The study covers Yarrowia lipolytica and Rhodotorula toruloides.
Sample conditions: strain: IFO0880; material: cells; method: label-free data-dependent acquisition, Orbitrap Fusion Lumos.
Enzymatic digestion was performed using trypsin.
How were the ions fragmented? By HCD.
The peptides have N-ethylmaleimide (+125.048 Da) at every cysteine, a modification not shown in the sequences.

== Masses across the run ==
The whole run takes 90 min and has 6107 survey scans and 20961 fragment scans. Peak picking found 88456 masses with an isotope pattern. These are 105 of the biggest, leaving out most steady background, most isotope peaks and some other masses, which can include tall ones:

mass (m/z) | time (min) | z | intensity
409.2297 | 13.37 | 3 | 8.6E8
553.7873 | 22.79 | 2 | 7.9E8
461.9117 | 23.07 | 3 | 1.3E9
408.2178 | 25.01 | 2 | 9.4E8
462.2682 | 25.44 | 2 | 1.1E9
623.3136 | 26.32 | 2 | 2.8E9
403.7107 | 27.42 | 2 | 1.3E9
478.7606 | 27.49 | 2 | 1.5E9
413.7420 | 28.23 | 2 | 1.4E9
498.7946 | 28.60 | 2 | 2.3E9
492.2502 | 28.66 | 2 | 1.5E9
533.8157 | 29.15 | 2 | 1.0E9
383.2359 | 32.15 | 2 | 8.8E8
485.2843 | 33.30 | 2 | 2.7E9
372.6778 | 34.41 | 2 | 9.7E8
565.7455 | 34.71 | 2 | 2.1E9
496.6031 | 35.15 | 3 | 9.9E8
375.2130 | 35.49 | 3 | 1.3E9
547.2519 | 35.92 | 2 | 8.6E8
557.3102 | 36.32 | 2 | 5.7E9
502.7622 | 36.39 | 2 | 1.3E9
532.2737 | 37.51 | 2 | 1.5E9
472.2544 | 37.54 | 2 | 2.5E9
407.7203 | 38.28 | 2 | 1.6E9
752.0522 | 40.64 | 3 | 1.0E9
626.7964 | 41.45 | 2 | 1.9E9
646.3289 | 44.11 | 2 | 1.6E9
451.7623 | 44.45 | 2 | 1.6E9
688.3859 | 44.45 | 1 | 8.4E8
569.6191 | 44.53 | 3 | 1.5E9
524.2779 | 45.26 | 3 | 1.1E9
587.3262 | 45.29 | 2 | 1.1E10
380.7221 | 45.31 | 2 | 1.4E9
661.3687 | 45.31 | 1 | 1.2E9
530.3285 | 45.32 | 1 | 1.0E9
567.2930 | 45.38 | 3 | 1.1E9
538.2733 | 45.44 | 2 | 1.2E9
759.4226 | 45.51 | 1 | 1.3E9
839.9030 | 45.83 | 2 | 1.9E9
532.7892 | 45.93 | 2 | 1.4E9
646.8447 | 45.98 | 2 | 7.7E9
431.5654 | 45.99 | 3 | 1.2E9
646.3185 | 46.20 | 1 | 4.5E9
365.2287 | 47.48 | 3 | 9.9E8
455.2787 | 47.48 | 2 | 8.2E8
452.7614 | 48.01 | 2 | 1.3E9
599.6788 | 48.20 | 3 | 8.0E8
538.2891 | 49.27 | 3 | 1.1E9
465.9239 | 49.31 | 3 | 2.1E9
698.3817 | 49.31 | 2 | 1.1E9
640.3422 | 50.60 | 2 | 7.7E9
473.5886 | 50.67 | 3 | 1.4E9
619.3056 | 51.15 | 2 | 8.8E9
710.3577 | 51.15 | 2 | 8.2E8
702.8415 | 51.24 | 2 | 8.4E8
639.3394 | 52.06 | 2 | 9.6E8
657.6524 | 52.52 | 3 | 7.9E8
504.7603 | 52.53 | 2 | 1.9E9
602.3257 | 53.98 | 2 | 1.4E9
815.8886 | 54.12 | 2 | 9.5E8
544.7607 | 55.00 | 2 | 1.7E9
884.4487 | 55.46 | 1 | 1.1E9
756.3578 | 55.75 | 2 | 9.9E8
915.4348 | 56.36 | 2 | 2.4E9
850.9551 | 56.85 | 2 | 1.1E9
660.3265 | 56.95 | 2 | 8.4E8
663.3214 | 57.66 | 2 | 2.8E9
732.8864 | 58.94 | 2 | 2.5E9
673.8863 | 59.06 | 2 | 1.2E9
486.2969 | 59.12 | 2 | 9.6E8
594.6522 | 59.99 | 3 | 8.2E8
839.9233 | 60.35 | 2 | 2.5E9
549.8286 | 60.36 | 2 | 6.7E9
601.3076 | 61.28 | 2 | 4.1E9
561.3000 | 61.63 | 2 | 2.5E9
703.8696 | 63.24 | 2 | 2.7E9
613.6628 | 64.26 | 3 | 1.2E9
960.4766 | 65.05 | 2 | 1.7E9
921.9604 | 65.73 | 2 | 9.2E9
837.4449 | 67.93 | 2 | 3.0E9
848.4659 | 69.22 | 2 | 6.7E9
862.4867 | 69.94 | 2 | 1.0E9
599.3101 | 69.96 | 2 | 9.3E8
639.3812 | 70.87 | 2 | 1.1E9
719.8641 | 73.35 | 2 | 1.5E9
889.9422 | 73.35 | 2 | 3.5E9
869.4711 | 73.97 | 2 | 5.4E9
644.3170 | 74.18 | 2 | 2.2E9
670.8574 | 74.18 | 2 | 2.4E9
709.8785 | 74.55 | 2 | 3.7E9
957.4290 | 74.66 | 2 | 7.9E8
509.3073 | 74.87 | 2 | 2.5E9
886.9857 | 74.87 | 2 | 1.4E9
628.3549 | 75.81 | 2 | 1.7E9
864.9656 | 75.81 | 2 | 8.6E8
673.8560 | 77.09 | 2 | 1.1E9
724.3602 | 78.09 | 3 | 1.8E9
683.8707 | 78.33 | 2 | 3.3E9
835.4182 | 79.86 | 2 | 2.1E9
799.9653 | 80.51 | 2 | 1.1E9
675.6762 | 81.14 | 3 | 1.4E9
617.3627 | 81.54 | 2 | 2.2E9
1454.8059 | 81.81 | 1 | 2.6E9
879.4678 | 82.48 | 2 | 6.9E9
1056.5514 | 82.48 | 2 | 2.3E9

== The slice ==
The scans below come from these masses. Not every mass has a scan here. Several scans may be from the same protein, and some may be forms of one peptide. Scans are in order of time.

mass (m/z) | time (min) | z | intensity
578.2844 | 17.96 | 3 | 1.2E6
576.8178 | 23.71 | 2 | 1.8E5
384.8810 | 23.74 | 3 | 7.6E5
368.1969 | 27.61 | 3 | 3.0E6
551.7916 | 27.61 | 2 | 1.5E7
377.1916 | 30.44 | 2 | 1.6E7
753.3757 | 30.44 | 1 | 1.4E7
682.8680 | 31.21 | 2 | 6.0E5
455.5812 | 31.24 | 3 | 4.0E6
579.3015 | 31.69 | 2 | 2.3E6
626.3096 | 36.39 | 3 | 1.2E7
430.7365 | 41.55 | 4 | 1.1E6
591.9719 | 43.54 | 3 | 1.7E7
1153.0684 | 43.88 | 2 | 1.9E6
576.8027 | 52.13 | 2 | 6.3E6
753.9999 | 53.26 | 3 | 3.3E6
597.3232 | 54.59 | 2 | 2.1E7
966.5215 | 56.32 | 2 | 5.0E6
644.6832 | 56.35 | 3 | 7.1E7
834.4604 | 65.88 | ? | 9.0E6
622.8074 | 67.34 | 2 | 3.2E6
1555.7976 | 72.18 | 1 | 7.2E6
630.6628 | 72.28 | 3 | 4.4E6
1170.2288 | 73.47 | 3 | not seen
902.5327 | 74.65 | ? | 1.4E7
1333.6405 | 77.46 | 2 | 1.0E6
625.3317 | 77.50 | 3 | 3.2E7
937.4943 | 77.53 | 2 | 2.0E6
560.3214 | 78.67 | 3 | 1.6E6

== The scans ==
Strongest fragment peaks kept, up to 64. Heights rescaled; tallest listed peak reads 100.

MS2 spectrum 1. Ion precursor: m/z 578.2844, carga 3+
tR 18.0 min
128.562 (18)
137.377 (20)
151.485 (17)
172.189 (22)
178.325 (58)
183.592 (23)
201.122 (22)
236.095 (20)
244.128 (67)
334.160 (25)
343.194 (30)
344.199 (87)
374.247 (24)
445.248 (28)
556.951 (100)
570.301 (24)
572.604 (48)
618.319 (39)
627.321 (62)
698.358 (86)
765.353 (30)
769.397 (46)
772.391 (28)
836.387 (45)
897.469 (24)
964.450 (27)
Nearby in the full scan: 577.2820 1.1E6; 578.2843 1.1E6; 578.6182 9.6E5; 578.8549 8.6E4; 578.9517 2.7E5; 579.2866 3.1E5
Peptide call: RAGDAVGAAQAM(+15.99)EDARK (99%)
Interpreted peaks:
y3: 374.25
y5: 618.32
y6: 765.35
y7: 836.39
y8: 964.45
b6: 570.30
b7: 627.32
b8: 698.36
b9: 769.40
b10: 897.47
y7-CH4SO: 772.39
parent-CH4SO^3+: 556.95
parent-NH3^3+: 572.60

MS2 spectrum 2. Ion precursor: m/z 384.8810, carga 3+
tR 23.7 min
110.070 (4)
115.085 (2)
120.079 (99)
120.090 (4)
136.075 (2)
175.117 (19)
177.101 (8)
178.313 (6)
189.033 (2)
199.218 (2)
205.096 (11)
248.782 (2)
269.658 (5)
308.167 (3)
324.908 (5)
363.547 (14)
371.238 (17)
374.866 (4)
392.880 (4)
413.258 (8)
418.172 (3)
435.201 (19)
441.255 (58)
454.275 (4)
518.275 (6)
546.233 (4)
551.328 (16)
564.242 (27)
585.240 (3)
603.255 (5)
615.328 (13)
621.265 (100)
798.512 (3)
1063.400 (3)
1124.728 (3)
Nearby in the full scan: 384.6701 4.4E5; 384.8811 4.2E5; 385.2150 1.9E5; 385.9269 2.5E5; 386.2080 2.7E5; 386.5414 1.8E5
Peptide call: RLGGGPPM(+15.99)PVR (99%)
Interpreted peaks:
y1: 175.12
y3: 371.24
y4: 518.28
y5: 615.33
y5^2+: 308.17
b5: 441.26
b6^2+: 269.66
y4-CH4SO: 454.28
y5-CH4SO: 551.33
a5: 413.26
parent-CH4SO^3+: 363.55

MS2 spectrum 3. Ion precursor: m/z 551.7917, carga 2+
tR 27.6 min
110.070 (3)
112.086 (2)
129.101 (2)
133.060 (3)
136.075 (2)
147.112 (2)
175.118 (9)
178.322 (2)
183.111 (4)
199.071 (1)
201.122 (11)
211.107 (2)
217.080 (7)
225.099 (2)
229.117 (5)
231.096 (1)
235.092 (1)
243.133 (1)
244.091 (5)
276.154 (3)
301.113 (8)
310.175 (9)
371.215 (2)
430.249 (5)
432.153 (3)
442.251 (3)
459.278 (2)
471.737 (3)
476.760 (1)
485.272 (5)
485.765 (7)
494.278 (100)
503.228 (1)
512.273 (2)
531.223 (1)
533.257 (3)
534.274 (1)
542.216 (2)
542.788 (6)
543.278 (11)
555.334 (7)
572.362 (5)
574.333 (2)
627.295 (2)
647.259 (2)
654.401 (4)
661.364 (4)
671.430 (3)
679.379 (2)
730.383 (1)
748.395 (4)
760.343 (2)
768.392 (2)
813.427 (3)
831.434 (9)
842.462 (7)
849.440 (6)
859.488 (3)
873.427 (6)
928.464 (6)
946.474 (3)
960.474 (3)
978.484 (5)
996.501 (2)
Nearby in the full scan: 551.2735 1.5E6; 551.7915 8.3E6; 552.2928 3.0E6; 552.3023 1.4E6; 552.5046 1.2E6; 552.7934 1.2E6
Peptide call: DQGMVLAGRR (99%)
Interpreted peaks:
y1: 175.12
y4: 459.28
y5: 572.36
y6: 671.43
y8: 859.49
y8^2+: 430.25
y9^2+: 494.28
b2: 244.09
b3: 301.11
b4: 432.15
b5: 531.22
b9: 928.46
y3-NH3: 371.22
y4-NH3: 442.25
y5-NH3: 555.33
y6-NH3: 654.40
y8-NH3: 842.46
y9-NH3^2+: 485.77
a5: 503.23
parent-H2O^2+: 542.79
parent-NH3^2+: 543.28
immonium R-NH3: 112.09

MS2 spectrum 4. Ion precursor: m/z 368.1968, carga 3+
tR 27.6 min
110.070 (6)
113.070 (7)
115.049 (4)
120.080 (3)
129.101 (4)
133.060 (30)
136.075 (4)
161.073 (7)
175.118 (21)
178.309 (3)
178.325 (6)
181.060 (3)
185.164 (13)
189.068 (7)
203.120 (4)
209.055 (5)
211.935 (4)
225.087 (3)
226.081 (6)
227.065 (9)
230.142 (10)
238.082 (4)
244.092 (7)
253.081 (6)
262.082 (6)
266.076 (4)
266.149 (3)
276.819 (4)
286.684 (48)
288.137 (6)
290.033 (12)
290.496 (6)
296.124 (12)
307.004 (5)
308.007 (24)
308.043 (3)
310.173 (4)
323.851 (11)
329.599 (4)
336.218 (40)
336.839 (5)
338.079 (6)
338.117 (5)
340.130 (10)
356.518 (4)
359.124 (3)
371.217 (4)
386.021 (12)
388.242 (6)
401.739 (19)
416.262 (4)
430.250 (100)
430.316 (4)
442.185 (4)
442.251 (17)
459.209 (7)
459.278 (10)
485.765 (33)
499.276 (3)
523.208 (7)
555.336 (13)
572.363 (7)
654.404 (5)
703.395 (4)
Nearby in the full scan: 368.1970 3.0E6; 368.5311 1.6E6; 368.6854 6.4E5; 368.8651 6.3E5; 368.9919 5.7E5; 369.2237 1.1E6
The same neutral mass as scan 3, at another charge and at about the same time. Recurring here: that scan's b2, y1, y4, y5 and y8^2+.
Peptide call: DQGMVLAGRR (99%)
Interpreted peaks:
y1: 175.12
y3: 388.24
y4: 459.28
y4^2+: 230.14
y5: 572.36
y5^2+: 286.68
y6^2+: 336.22
y7^2+: 401.74
y8^2+: 430.25
b2: 244.09
y3-NH3: 371.22
y4-NH3: 442.25
y5-NH3: 555.34
y6-NH3: 654.40
y9-NH3^2+: 485.77
b2-H2O: 226.08
b2-NH3: 227.07
internal GM-CO: 161.07
internal GM: 189.07
internal GMV: 288.14

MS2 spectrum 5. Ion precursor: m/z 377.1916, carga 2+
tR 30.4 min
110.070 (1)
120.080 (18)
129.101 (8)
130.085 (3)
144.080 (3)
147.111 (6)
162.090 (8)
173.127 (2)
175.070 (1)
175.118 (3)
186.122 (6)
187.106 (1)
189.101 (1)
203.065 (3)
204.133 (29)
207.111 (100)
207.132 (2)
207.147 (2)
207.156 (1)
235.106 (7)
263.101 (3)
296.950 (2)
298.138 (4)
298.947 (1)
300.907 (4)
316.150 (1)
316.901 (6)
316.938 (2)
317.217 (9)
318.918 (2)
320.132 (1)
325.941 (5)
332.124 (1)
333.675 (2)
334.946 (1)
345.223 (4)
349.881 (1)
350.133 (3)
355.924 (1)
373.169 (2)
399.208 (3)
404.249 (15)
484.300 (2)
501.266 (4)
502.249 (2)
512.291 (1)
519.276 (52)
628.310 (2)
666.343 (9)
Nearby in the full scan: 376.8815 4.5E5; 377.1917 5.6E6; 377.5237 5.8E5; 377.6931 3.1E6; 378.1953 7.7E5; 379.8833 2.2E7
Peptide call: SFDSLGK (99%)
Interpreted peaks:
y1: 147.11
y2: 204.13
y3: 317.22
y4: 404.25
y5: 519.28
y6: 666.34
y6^2+: 333.68
b2: 235.11
b3: 350.13
y1-H2O: 129.10
y1-NH3: 130.09
y2-H2O: 186.12
y2-NH3: 187.11
y5-H2O: 501.27
y5-NH3: 502.25
b3-H2O: 332.12
a2: 207.11
internal DS-CO: 175.07
internal DS: 203.07
internal FD: 263.10
internal DSL-H2O: 298.14
internal DSL: 316.15
internal DSLG: 373.17
immonium F: 120.08

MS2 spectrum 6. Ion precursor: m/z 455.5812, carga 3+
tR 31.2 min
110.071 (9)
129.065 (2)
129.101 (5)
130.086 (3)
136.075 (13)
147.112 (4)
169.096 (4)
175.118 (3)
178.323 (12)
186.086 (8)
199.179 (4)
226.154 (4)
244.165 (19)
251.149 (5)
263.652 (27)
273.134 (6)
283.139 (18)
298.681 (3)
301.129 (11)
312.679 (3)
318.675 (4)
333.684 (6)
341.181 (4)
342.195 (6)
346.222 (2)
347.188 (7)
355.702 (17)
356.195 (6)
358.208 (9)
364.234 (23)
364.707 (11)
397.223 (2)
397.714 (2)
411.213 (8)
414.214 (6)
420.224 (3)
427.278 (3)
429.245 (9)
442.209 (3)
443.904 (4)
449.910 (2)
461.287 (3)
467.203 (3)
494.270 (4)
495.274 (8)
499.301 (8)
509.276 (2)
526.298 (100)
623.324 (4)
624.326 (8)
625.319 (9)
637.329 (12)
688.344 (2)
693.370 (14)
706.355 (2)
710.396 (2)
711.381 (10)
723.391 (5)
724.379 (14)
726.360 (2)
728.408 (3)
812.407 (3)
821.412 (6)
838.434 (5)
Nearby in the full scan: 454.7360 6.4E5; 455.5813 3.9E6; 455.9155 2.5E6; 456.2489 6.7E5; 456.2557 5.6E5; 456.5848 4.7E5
Peptide call: LLHYPSQPANPK (99%)
Interpreted peaks:
y1: 147.11
y2: 244.17
y3: 358.21
y4: 429.25
y5: 526.30
y5^2+: 263.65
y8: 838.43
b3: 364.23
b5^2+: 312.68
b6: 711.38
b6^2+: 356.20
b7^2+: 420.22
y1-H2O: 129.10
y1-NH3: 130.09
y2-H2O: 226.15
y3-NH3: 341.18
y5-NH3: 509.28
y6-NH3: 637.33
y8-NH3: 821.41
b3-H2O: 346.22
b6-H2O: 693.37
b6-H2O^2+: 347.19
a2: 199.18
parent-NH3^3+: 449.91
internal PA: 169.10
internal AN: 186.09
internal LH: 251.15
internal HY-CO: 273.13
internal PAN: 283.14
internal HY: 301.13
internal LHY: 414.21
immonium H: 110.07
immonium Y: 136.08

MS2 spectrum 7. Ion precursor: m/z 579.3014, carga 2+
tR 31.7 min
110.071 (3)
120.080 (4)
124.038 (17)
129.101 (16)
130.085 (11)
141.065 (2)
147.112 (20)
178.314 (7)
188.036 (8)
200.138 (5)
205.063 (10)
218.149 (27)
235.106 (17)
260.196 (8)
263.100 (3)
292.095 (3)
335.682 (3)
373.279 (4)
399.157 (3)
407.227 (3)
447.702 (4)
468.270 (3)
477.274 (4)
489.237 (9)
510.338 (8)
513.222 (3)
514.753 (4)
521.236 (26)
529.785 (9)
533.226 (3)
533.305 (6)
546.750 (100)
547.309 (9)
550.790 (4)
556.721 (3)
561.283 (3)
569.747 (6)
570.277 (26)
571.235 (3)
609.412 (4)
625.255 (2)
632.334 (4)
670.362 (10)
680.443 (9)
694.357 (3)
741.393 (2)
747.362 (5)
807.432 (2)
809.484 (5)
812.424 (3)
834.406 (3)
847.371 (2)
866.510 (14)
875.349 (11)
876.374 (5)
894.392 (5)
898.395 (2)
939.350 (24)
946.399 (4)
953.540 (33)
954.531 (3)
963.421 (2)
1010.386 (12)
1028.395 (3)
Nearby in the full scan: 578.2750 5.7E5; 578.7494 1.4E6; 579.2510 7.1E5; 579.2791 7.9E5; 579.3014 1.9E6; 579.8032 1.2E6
Peptide call: GM(+15.99)SGEAVHILK (99%)
Interpreted peaks:
y1: 147.11
y2: 260.20
y3: 373.28
y4: 510.34
y5: 609.41
y6: 680.44
y7: 809.48
y8: 866.51
y9: 953.54
y9^2+: 477.27
y10^2+: 550.79
b2: 205.06
b3: 292.10
b9: 898.40
y1-H2O: 129.10
y1-NH3: 130.09
y9-H2O^2+: 468.27
b2-CH4SO: 141.07
b9-CH4SO: 834.41
immonium H: 110.07

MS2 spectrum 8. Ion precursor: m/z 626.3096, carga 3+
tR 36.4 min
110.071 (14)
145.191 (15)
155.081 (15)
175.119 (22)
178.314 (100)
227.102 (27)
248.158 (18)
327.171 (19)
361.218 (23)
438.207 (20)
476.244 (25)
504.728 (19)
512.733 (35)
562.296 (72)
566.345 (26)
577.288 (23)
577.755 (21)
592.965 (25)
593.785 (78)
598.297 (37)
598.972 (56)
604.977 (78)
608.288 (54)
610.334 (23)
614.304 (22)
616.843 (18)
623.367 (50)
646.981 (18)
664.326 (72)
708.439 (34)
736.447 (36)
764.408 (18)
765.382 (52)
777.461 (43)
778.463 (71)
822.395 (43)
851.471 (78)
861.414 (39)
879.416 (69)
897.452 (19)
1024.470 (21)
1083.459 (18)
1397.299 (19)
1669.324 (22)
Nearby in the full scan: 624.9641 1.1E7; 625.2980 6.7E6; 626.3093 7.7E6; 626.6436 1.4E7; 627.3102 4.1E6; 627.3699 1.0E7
Peptide call: GGRPVVGLDM(+15.99)GGTSTDVSR (99%)
Interpreted peaks:
y1: 175.12
y3: 361.22
y4: 476.24
y5: 577.29
y6: 664.33
y7: 765.38
y8: 822.40
y9: 879.42
b6: 566.35
b7: 623.37
b8: 736.45
b9: 851.47
y9-H2O: 861.41
y10-H2O^2+: 504.73
b13-H2O^2+: 598.30
parent-CH4SO^3+: 604.98

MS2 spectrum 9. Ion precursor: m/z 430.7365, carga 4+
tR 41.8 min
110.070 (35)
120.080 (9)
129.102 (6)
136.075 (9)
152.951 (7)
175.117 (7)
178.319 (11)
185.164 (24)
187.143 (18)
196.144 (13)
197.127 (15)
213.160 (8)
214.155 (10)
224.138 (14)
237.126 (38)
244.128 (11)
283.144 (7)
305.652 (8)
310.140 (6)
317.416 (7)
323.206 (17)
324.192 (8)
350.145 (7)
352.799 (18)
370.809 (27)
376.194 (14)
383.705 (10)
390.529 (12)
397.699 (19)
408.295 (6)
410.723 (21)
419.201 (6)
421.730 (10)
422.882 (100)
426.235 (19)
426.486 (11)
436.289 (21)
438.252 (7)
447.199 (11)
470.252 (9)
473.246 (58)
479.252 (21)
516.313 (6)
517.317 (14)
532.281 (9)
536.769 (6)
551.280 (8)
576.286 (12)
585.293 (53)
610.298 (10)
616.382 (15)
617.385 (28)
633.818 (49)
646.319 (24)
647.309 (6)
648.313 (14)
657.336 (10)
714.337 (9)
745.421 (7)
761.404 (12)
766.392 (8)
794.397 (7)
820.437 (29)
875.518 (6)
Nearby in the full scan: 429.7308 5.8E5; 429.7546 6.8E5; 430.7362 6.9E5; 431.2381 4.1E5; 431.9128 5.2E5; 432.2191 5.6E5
Peptide call: QLVIPPDHPLHPSNR (99%)
Interpreted peaks:
y1: 175.12
y3: 376.19
y4: 473.25
y4^2+: 237.13
y5: 610.30
y5^2+: 305.65
y7: 820.44
y7^2+: 410.72
y8^2+: 479.25
y9^2+: 536.77
y10^2+: 585.29
y10^3+: 390.53
y11^2+: 633.82
y11^3+: 422.88
y8-H2O^2+: 470.25
y10-H2O^2+: 576.29
b2-H2O: 224.14
b3-H2O: 323.21
b3-NH3: 324.19
b4-H2O: 436.29
b7-H2O: 745.42
a2: 214.16
parent-H2O^4+: 426.24
parent-NH3^4+: 426.49
internal LV-CO: 185.16
internal LV: 213.16
internal PPD: 310.14
internal PDH: 350.15
internal PPDH: 447.20
internal PPDHPL: 657.34
immonium H: 110.07

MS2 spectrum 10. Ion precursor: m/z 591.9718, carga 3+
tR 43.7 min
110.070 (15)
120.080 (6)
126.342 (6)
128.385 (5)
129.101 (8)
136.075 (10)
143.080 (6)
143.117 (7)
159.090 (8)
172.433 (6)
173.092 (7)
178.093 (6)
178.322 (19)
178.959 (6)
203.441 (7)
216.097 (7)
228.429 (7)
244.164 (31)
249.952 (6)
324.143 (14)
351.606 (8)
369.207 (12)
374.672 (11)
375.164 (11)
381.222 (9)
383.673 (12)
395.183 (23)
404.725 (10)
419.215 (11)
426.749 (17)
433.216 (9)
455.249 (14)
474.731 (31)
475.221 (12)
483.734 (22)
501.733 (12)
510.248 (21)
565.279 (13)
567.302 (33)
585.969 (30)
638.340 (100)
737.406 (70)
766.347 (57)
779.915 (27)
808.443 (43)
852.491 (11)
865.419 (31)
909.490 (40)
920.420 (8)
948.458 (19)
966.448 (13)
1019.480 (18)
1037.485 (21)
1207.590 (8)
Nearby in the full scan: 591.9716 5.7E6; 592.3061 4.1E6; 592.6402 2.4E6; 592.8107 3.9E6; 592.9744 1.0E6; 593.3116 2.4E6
Peptide call: NTDGHVAAVTAVAWHPK (99%)
Interpreted peaks:
y2: 244.16
y3: 381.22
y4: 567.30
y5: 638.34
y6: 737.41
y6^2+: 369.21
y7: 808.44
y7^2+: 404.73
y8: 909.49
y8^2+: 455.25
y15^2+: 779.92
b2: 216.10
b8: 766.35
b8^2+: 383.67
b9: 865.42
b9^2+: 433.22
b10: 966.45
b10^2+: 483.73
b11: 1037.49
b13: 1207.59
y1-H2O: 129.10
b8-H2O^2+: 374.67
b8-NH3^2+: 375.16
b10-H2O: 948.46
b10-H2O^2+: 474.73
b10-NH3^2+: 475.22
b11-H2O: 1019.48
b11-H2O^2+: 510.25
parent-H2O^3+: 585.97
internal AA: 143.08
internal TA: 173.09
internal WH: 324.14
internal AWH: 395.18
immonium H: 110.07
immonium W: 159.09

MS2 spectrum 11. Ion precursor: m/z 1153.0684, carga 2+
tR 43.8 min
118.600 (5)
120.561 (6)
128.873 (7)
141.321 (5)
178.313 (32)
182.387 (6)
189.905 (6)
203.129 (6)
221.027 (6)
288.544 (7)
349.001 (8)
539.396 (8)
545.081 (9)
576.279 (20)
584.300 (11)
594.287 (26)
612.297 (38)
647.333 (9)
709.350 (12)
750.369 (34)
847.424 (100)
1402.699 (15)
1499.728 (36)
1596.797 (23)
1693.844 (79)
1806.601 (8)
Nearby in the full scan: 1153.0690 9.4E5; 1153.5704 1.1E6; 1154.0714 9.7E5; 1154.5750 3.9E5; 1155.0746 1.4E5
Peptide call: PAPSSTAPPPPPPATYETGVQDK (60%)
Interpreted peaks:
y6: 647.33
y13: 1402.70
y14: 1499.73
y14^2+: 750.37
y15: 1596.80
y16: 1693.84
y16^2+: 847.42
b7: 612.30
b8: 709.35
b7-H2O: 594.29
a7: 584.30

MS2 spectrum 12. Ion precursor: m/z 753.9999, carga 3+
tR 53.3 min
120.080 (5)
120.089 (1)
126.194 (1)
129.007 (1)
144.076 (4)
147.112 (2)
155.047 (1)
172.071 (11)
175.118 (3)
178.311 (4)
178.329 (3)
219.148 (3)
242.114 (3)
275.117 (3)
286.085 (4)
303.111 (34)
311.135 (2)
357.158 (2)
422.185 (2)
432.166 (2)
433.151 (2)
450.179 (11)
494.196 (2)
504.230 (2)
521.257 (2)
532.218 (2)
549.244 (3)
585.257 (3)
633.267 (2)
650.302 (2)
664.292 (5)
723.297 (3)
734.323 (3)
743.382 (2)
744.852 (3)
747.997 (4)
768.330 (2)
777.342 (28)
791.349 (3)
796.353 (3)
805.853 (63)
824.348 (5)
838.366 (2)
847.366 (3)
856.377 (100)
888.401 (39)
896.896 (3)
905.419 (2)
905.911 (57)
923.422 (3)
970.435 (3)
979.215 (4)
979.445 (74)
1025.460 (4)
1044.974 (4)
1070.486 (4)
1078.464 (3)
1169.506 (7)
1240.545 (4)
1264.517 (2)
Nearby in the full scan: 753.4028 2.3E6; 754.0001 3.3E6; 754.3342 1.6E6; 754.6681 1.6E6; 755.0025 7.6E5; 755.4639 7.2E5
Peptide call: NGMFVTGPESAGSHPGPACYR (99%)
Interpreted peaks:
y1: 175.12
y5: 734.32
y6: 791.35
y7: 888.40
y8: 1025.46
y10: 1169.51
y10^2+: 585.26
y11: 1240.55
y12^2+: 664.29
y14^2+: 777.34
y15^2+: 805.85
y16^2+: 856.38
y17^2+: 905.91
y18^2+: 979.45
y19^2+: 1044.97
b2: 172.07
b3: 303.11
b4: 450.18
b5: 549.24
y14-H2O^2+: 768.33
y16-H2O^2+: 847.37
y17-H2O^2+: 896.90
y18-H2O^2+: 970.44
b2-NH3: 155.05
b3-NH3: 286.09
b4-H2O: 432.17
b4-NH3: 433.15
b5-NH3: 532.22
b6-NH3: 633.27
a2: 144.08
a3: 275.12
a4: 422.19
parent-H2O^3+: 748.00
immonium F: 120.08

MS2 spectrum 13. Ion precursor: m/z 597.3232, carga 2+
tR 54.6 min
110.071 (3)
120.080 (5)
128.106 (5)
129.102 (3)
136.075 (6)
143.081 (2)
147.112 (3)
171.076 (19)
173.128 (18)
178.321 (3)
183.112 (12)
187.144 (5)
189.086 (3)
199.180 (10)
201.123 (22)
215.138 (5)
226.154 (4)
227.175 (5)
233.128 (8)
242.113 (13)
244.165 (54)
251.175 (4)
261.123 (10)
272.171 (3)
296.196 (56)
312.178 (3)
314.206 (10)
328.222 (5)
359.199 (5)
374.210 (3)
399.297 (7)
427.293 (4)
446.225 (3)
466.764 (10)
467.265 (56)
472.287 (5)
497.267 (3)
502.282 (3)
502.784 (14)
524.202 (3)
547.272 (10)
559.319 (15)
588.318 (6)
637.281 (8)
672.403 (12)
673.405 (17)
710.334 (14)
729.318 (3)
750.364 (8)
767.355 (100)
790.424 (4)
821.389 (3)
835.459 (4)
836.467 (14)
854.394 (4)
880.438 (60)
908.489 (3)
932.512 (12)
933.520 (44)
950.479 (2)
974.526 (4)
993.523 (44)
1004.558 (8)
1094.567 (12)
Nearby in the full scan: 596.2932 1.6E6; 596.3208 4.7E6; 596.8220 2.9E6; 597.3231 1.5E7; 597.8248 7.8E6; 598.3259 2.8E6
Peptide call: VTLLGYTSDPK (99%)
Interpreted peaks:
y1: 147.11
y2: 244.17
y4: 446.23
y5: 547.27
y6: 710.33
y7: 767.36
y8: 880.44
y9: 993.52
y9^2+: 497.27
y10: 1094.57
b2: 201.12
b3: 314.21
b4: 427.29
b8: 835.46
b9: 950.48
y1-H2O: 129.10
y2-H2O: 226.15
b2-H2O: 183.11
b3-H2O: 296.20
a2: 173.13
a4: 399.30
parent-H2O^2+: 588.32
internal TS-H2O: 171.08
internal TL-CO: 187.14
internal TS: 189.09
internal LL-CO: 199.18
internal TL: 215.14
internal LL: 227.18
internal TLL: 328.22
immonium Y: 136.08

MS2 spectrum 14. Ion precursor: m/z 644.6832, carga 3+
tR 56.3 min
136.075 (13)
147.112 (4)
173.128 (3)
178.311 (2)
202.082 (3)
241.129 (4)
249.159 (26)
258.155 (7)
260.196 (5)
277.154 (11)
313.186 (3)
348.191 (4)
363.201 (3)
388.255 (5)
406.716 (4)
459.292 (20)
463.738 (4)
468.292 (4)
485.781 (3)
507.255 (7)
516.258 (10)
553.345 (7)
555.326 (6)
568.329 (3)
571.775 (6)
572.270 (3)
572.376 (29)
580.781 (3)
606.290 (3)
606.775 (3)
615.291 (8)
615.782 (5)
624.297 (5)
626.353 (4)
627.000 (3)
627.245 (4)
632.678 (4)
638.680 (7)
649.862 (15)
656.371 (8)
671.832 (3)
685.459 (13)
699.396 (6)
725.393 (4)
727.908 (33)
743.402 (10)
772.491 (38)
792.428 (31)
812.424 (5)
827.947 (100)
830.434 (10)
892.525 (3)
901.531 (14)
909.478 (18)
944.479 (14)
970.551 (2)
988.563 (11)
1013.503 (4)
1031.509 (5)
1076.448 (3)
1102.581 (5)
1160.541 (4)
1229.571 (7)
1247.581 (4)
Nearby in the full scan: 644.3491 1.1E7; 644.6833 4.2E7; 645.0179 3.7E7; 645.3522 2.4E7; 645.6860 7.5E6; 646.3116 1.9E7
Peptide call: TRPLSTSSNSESILAQLK (99%)
Interpreted peaks:
y1: 147.11
y2: 260.20
y3: 388.26
y4: 459.29
y5: 572.38
y6: 685.46
y7: 772.49
y8: 901.53
y9: 988.56
b2: 258.16
b4: 468.29
b5: 555.33
b6: 656.37
b7: 743.40
b8: 830.43
b9: 944.48
b10: 1031.51
b10^2+: 516.26
b11: 1160.54
b11^2+: 580.78
b12: 1247.58
b12^2+: 624.30
y9-H2O: 970.55
y9-H2O^2+: 485.78
b2-NH3: 241.13
b7-H2O: 725.39
b7-H2O^2+: 363.20
b8-H2O: 812.42
b8-H2O^2+: 406.72
b9-H2O^2+: 463.74
b10-H2O: 1013.50
b10-H2O^2+: 507.26
b11-H2O^2+: 571.78
b11-NH3^2+: 572.27
b12-H2O: 1229.57
b12-H2O^2+: 615.29
b12-NH3^2+: 615.78
b13-H2O^2+: 671.83
parent-H2O^3+: 638.68
internal SN: 202.08
internal LAQ: 313.19

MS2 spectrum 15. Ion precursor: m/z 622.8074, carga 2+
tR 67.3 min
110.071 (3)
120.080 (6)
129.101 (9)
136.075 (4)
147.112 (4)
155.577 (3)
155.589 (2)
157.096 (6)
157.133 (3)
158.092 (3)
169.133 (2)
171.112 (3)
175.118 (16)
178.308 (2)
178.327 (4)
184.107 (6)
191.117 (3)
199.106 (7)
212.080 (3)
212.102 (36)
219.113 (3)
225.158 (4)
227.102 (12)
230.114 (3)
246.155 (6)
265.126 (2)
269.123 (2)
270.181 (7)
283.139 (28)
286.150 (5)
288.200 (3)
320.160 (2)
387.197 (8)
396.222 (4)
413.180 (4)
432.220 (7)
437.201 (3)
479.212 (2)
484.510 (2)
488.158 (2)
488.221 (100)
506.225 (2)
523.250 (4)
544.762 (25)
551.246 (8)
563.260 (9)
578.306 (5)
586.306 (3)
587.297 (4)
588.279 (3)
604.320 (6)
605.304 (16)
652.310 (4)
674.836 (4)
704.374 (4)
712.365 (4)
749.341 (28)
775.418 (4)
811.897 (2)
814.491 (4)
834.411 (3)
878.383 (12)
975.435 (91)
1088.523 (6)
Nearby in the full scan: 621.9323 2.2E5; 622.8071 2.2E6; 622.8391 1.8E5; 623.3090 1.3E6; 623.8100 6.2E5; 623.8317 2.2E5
Peptide call: GVLPEWMGEAR (99%)
Interpreted peaks:
y1: 175.12
y2: 246.16
y4: 432.22
y5: 563.26
y6: 749.34
y7: 878.38
y8: 975.44
y8^2+: 488.22
y9: 1088.52
y9^2+: 544.76
b2: 157.10
b3: 270.18
y1-NH3: 158.09
y8-H2O^2+: 479.21
a2: 129.10
internal PE-CO: 199.11
internal PE: 227.10
internal PEW: 413.18

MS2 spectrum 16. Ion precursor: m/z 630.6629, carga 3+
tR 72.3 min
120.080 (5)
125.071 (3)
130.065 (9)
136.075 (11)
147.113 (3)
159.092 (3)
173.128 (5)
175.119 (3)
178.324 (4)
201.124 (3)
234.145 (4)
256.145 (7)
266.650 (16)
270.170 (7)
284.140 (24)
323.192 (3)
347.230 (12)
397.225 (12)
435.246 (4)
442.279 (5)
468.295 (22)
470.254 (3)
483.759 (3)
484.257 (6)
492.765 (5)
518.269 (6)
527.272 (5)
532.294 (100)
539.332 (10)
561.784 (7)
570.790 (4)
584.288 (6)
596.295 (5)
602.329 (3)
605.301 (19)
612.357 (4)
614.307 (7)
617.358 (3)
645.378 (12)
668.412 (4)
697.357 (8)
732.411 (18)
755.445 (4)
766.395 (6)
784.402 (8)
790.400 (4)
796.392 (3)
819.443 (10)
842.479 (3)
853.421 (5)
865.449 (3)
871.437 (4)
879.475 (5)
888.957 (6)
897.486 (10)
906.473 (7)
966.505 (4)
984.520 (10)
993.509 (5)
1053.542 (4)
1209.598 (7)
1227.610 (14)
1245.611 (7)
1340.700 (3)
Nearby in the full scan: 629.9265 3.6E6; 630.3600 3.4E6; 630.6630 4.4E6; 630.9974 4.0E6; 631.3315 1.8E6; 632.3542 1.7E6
Peptide call: IGFEHISLSSSSLPM(+15.99)IR (99%)
Interpreted peaks:
y1: 175.12
y3: 435.25
y4: 532.29
y4^2+: 266.65
y5: 645.38
y5^2+: 323.19
y6: 732.41
y7: 819.44
y8: 906.47
y9: 993.51
y16^2+: 888.96
b5: 584.29
b7: 784.40
b8: 897.49
b9: 984.52
b9^2+: 492.77
b12: 1245.61
y4-CH4SO: 468.30
y6-CH4SO: 668.41
y7-CH4SO: 755.45
y8-CH4SO: 842.48
b7-H2O: 766.40
b8-H2O: 879.48
b9-H2O: 966.51
b9-H2O^2+: 483.76
b10-H2O: 1053.54
b10-H2O^2+: 527.27
b11-H2O^2+: 570.79
b12-H2O: 1227.61
b12-H2O^2+: 614.31
b13-H2O: 1340.70
internal IS-CO: 173.13
internal IS: 201.12
immonium F: 120.08

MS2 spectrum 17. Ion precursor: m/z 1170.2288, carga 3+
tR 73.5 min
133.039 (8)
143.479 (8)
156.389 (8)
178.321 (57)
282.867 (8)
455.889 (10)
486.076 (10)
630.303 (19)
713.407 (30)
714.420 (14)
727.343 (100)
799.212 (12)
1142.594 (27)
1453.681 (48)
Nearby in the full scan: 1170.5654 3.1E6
Peptide call: RGWLTVPSASSPPFSSDSPVPPVENEGTPEEQK (60%)
Interpreted peaks:
y5: 630.30
y13: 1453.68
y13^2+: 727.34
b6: 713.41
b11: 1142.59

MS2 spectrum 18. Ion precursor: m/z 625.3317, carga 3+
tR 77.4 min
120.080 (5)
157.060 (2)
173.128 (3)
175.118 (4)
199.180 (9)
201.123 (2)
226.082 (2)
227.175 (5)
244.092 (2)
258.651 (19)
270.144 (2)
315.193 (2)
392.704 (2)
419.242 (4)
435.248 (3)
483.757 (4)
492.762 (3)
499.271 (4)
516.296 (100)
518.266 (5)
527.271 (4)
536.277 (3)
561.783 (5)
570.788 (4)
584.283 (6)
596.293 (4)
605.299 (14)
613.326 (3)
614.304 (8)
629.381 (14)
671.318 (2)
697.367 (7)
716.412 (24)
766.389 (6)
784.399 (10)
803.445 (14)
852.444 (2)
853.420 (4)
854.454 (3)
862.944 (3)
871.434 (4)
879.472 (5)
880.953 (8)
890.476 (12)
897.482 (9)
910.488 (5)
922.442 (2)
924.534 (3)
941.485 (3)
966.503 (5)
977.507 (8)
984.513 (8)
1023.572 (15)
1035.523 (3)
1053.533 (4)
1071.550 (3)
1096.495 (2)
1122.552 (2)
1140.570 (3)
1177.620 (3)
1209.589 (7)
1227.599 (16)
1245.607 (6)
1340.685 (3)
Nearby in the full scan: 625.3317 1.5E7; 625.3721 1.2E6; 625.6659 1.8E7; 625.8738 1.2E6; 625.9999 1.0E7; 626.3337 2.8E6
Against scan 16, the neutral mass is about 15.99 Da lighter. The peaks in common include scan 16's b5, b7, b8, b9, b9^2+, b12 and y1. Shifted by that mass, divided by the ion's charge: scan 16's y3 to 419.24, y4 to 516.30, y4^2+ to 258.65, y5 to 629.38, y5^2+ to 315.19.
Peptide call: IGFEHISLSSSSLPMIR (99%)
Interpreted peaks:
y1: 175.12
y3: 419.24
y4: 516.30
y4^2+: 258.65
y5: 629.38
y5^2+: 315.19
y6: 716.41
y7: 803.45
y8: 890.48
y9: 977.51
y11: 1177.62
y15^2+: 852.44
y16^2+: 880.95
b5: 584.28
b6: 697.37
b7: 784.40
b7^2+: 392.70
b8: 897.48
b9: 984.51
b9^2+: 492.76
b10: 1071.55
b10^2+: 536.28
b12: 1245.61
y4-NH3: 499.27
b7-H2O: 766.39
b8-H2O: 879.47
b9-H2O: 966.50
b9-H2O^2+: 483.76
b10-H2O: 1053.53
b10-H2O^2+: 527.27
b11-H2O: 1140.57
b11-H2O^2+: 570.79
b12-H2O: 1227.60
b12-H2O^2+: 614.30
b13-H2O: 1340.69
internal IS-CO: 173.13
internal IS: 201.12
immonium F: 120.08

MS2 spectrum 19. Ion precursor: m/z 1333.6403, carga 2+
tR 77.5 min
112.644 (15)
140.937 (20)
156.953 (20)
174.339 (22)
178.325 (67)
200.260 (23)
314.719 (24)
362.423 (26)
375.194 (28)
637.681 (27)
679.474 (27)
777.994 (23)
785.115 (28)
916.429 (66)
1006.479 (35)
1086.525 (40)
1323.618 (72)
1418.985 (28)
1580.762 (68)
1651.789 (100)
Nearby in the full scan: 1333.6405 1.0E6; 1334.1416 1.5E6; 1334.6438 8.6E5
Peptide call: AVLTGESEEVAGTVTTDEQNFLEAR (90%)
Interpreted peaks:
y3: 375.19
y8: 1006.48
y11: 1323.62
y14: 1580.76
y15: 1651.79
b9: 916.43
b11: 1086.53

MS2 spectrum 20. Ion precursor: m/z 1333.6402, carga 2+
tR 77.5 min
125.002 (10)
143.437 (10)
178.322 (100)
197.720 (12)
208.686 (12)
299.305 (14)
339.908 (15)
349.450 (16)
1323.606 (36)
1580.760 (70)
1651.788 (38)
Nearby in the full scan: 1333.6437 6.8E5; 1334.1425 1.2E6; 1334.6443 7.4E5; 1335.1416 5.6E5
Same precursor as scan 19 and at about the same time. Shared peaks include that scan's y11, y14 and y15.
Peptide call: AVLTGESEEVAGTVTTDEQNFLEAR (60%)
Interpreted peaks:
y11: 1323.61
y14: 1580.76
y15: 1651.79

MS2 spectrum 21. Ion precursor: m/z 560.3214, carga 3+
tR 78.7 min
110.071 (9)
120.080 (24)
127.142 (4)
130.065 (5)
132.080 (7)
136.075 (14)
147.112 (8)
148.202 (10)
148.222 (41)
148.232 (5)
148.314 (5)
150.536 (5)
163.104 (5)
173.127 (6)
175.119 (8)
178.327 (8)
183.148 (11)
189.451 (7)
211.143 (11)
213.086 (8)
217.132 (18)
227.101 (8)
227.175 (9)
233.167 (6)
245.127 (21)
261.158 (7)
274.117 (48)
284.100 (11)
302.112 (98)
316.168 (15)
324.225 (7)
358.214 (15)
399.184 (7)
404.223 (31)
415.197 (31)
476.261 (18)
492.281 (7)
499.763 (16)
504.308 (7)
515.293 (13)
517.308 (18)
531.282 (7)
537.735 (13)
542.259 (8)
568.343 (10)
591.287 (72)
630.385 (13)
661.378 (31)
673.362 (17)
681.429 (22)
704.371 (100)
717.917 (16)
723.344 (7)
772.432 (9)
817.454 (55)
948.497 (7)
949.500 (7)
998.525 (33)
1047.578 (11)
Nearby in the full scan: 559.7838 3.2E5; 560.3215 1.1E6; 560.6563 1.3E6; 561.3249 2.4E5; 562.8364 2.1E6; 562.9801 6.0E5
Peptide call: PFLPILPEVSAPDRK (99%)
Interpreted peaks:
y1: 147.11
y4: 515.29
y6: 673.36
y7: 772.43
y9: 998.53
y9^2+: 499.76
y12^2+: 661.38
y13^2+: 717.92
b2: 245.13
b3: 358.21
b5: 568.34
b6: 681.43
a2: 217.13
internal LPI: 324.23
immonium F: 120.08

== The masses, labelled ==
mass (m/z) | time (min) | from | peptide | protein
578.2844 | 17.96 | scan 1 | RAGDAVGAAQAM(+15.99)EDARK | Acetyltransferase (A0A0K3CQF1)
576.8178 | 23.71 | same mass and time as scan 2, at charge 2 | RLGGGPPM(+15.99)PVR | VLRF1 domain-containing protein (A0A0K3CQB2)
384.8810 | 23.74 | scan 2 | RLGGGPPM(+15.99)PVR | VLRF1 domain-containing protein (A0A0K3CQB2)
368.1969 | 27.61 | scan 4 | DQGMVLAGRR | RHTO0S06e09208g1_1 (A0A061AWP1)
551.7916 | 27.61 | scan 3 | DQGMVLAGRR | RHTO0S06e09208g1_1 (A0A061AWP1)
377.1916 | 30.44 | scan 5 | SFDSLGK | 5-oxoprolinase (A0A0K3CGA1)
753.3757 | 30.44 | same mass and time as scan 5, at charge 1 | SFDSLGK | 5-oxoprolinase (A0A0K3CGA1)
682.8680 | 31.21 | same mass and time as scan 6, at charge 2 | LLHYPSQPANPK | BY PROTMAP: gi|472586502|gb|EMS24021.1| opioid growth factor receptor-like protein [Rhodosporidium toruloides NP11] gi|647397906|emb|CDR41317.1| RHTO0S06e00650g1_1 [Rhodosporidium toruloides] (A0A0K3C8P3)
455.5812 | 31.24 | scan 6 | LLHYPSQPANPK | BY PROTMAP: gi|472586502|gb|EMS24021.1| opioid growth factor receptor-like protein [Rhodosporidium toruloides NP11] gi|647397906|emb|CDR41317.1| RHTO0S06e00650g1_1 [Rhodosporidium toruloides] (A0A0K3C8P3)
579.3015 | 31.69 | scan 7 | GM(+15.99)SGEAVHILK | 5-oxoprolinase (A0A0K3CGA1)
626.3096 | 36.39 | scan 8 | GGRPVVGLDM(+15.99)GGTSTDVSR | 5-oxoprolinase (A0A0K3CGA1)
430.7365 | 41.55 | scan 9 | QLVIPPDHPLHPSNR | VLRF1 domain-containing protein (A0A0K3CQB2)
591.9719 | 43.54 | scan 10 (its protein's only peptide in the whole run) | NTDGHVAAVTAVAWHPK | WD40-repeat-containing domain protein (A0A2T0A7Y7) (rests on one peptide)
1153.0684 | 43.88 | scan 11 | PAPSSTAPPPPPPATYETGVQDK (uncertain) | Acetyltransferase (A0A0K3CQF1), if the peptide is right
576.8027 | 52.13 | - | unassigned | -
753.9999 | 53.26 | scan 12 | NGMFVTGPESAGSHPGPACYR | 5-oxoprolinase (A0A0K3CGA1)
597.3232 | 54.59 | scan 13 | VTLLGYTSDPK | 5-oxoprolinase (A0A0K3CGA1)
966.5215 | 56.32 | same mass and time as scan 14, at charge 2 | TRPLSTSSNSESILAQLK | BY PROTMAP: gi|472586502|gb|EMS24021.1| opioid growth factor receptor-like protein [Rhodosporidium toruloides NP11] gi|647397906|emb|CDR41317.1| RHTO0S06e00650g1_1 [Rhodosporidium toruloides] (A0A0K3C8P3)
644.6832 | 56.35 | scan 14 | TRPLSTSSNSESILAQLK | BY PROTMAP: gi|472586502|gb|EMS24021.1| opioid growth factor receptor-like protein [Rhodosporidium toruloides NP11] gi|647397906|emb|CDR41317.1| RHTO0S06e00650g1_1 [Rhodosporidium toruloides] (A0A0K3C8P3)
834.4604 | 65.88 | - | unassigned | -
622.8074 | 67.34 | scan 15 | GVLPEWMGEAR | VLRF1 domain-containing protein (A0A0K3CQB2)
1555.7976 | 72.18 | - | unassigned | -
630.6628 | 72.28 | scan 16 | IGFEHISLSSSSLPM(+15.99)IR | 5-oxoprolinase (A0A0K3CGA1)
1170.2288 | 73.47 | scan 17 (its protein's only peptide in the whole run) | RGWLTVPSASSPPFSSDSPVPPVENEGTPEEQK (uncertain) | FGENESH: predicted gene_10.227 protein (A0A0K3CIN8), if the peptide is right (rests on one peptide)
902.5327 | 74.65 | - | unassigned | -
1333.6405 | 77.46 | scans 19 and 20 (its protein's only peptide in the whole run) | AVLTGESEEVAGTVTTDEQNFLEAR | Cation-transporting P-type ATPase N-terminal domain-containing protein (A0A0K3CBM8) (rests on one peptide)
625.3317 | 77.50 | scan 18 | IGFEHISLSSSSLPMIR | 5-oxoprolinase (A0A0K3CGA1)
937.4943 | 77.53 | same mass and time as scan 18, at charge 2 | IGFEHISLSSSSLPMIR | 5-oxoprolinase (A0A0K3CGA1)
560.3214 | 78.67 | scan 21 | PFLPILPEVSAPDRK | RHTO0S06e09208g1_1 (A0A061AWP1)

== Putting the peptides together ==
- Scans 2, 9 and 15: 3 peptides of VLRF1 domain-containing protein (FGENESH: predicted gene_16.80, A0A0K3CQB2). These scans cover residues 29-43, 500-510 and 651-661 of its 694 residues.
- Scans 3, 4 and 21: 2 peptides of RHTO0S06e09208g1_1 (RHTO0S_06e09208g, A0A061AWP1). These scans cover residues 11-25 and 395-404 of its 475 residues.
- Scans 5, 7, 8, 12, 13, 16 and 18: 6 peptides of 5-oxoprolinase (FGENESH: predicted gene_7.209, A0A0K3CGA1). These scans cover residues 148-158, 189-199, 245-261, 354-372, 412-432 and 669-675 of its 766 residues.
- Scans 6 and 14: 2 peptides of BY PROTMAP: gi|472586502|gb|EMS24021.1| opioid growth factor receptor-like protein [Rhodosporidium toruloides NP11] gi|647397906|emb|CDR41317.1| RHTO0S06e00650g1_1 [Rhodosporidium toruloides] (FGENESH: predicted gene_2.27, A0A0K3C8P3). These scans cover residues 2-19 and 35-46 of its 294 residues.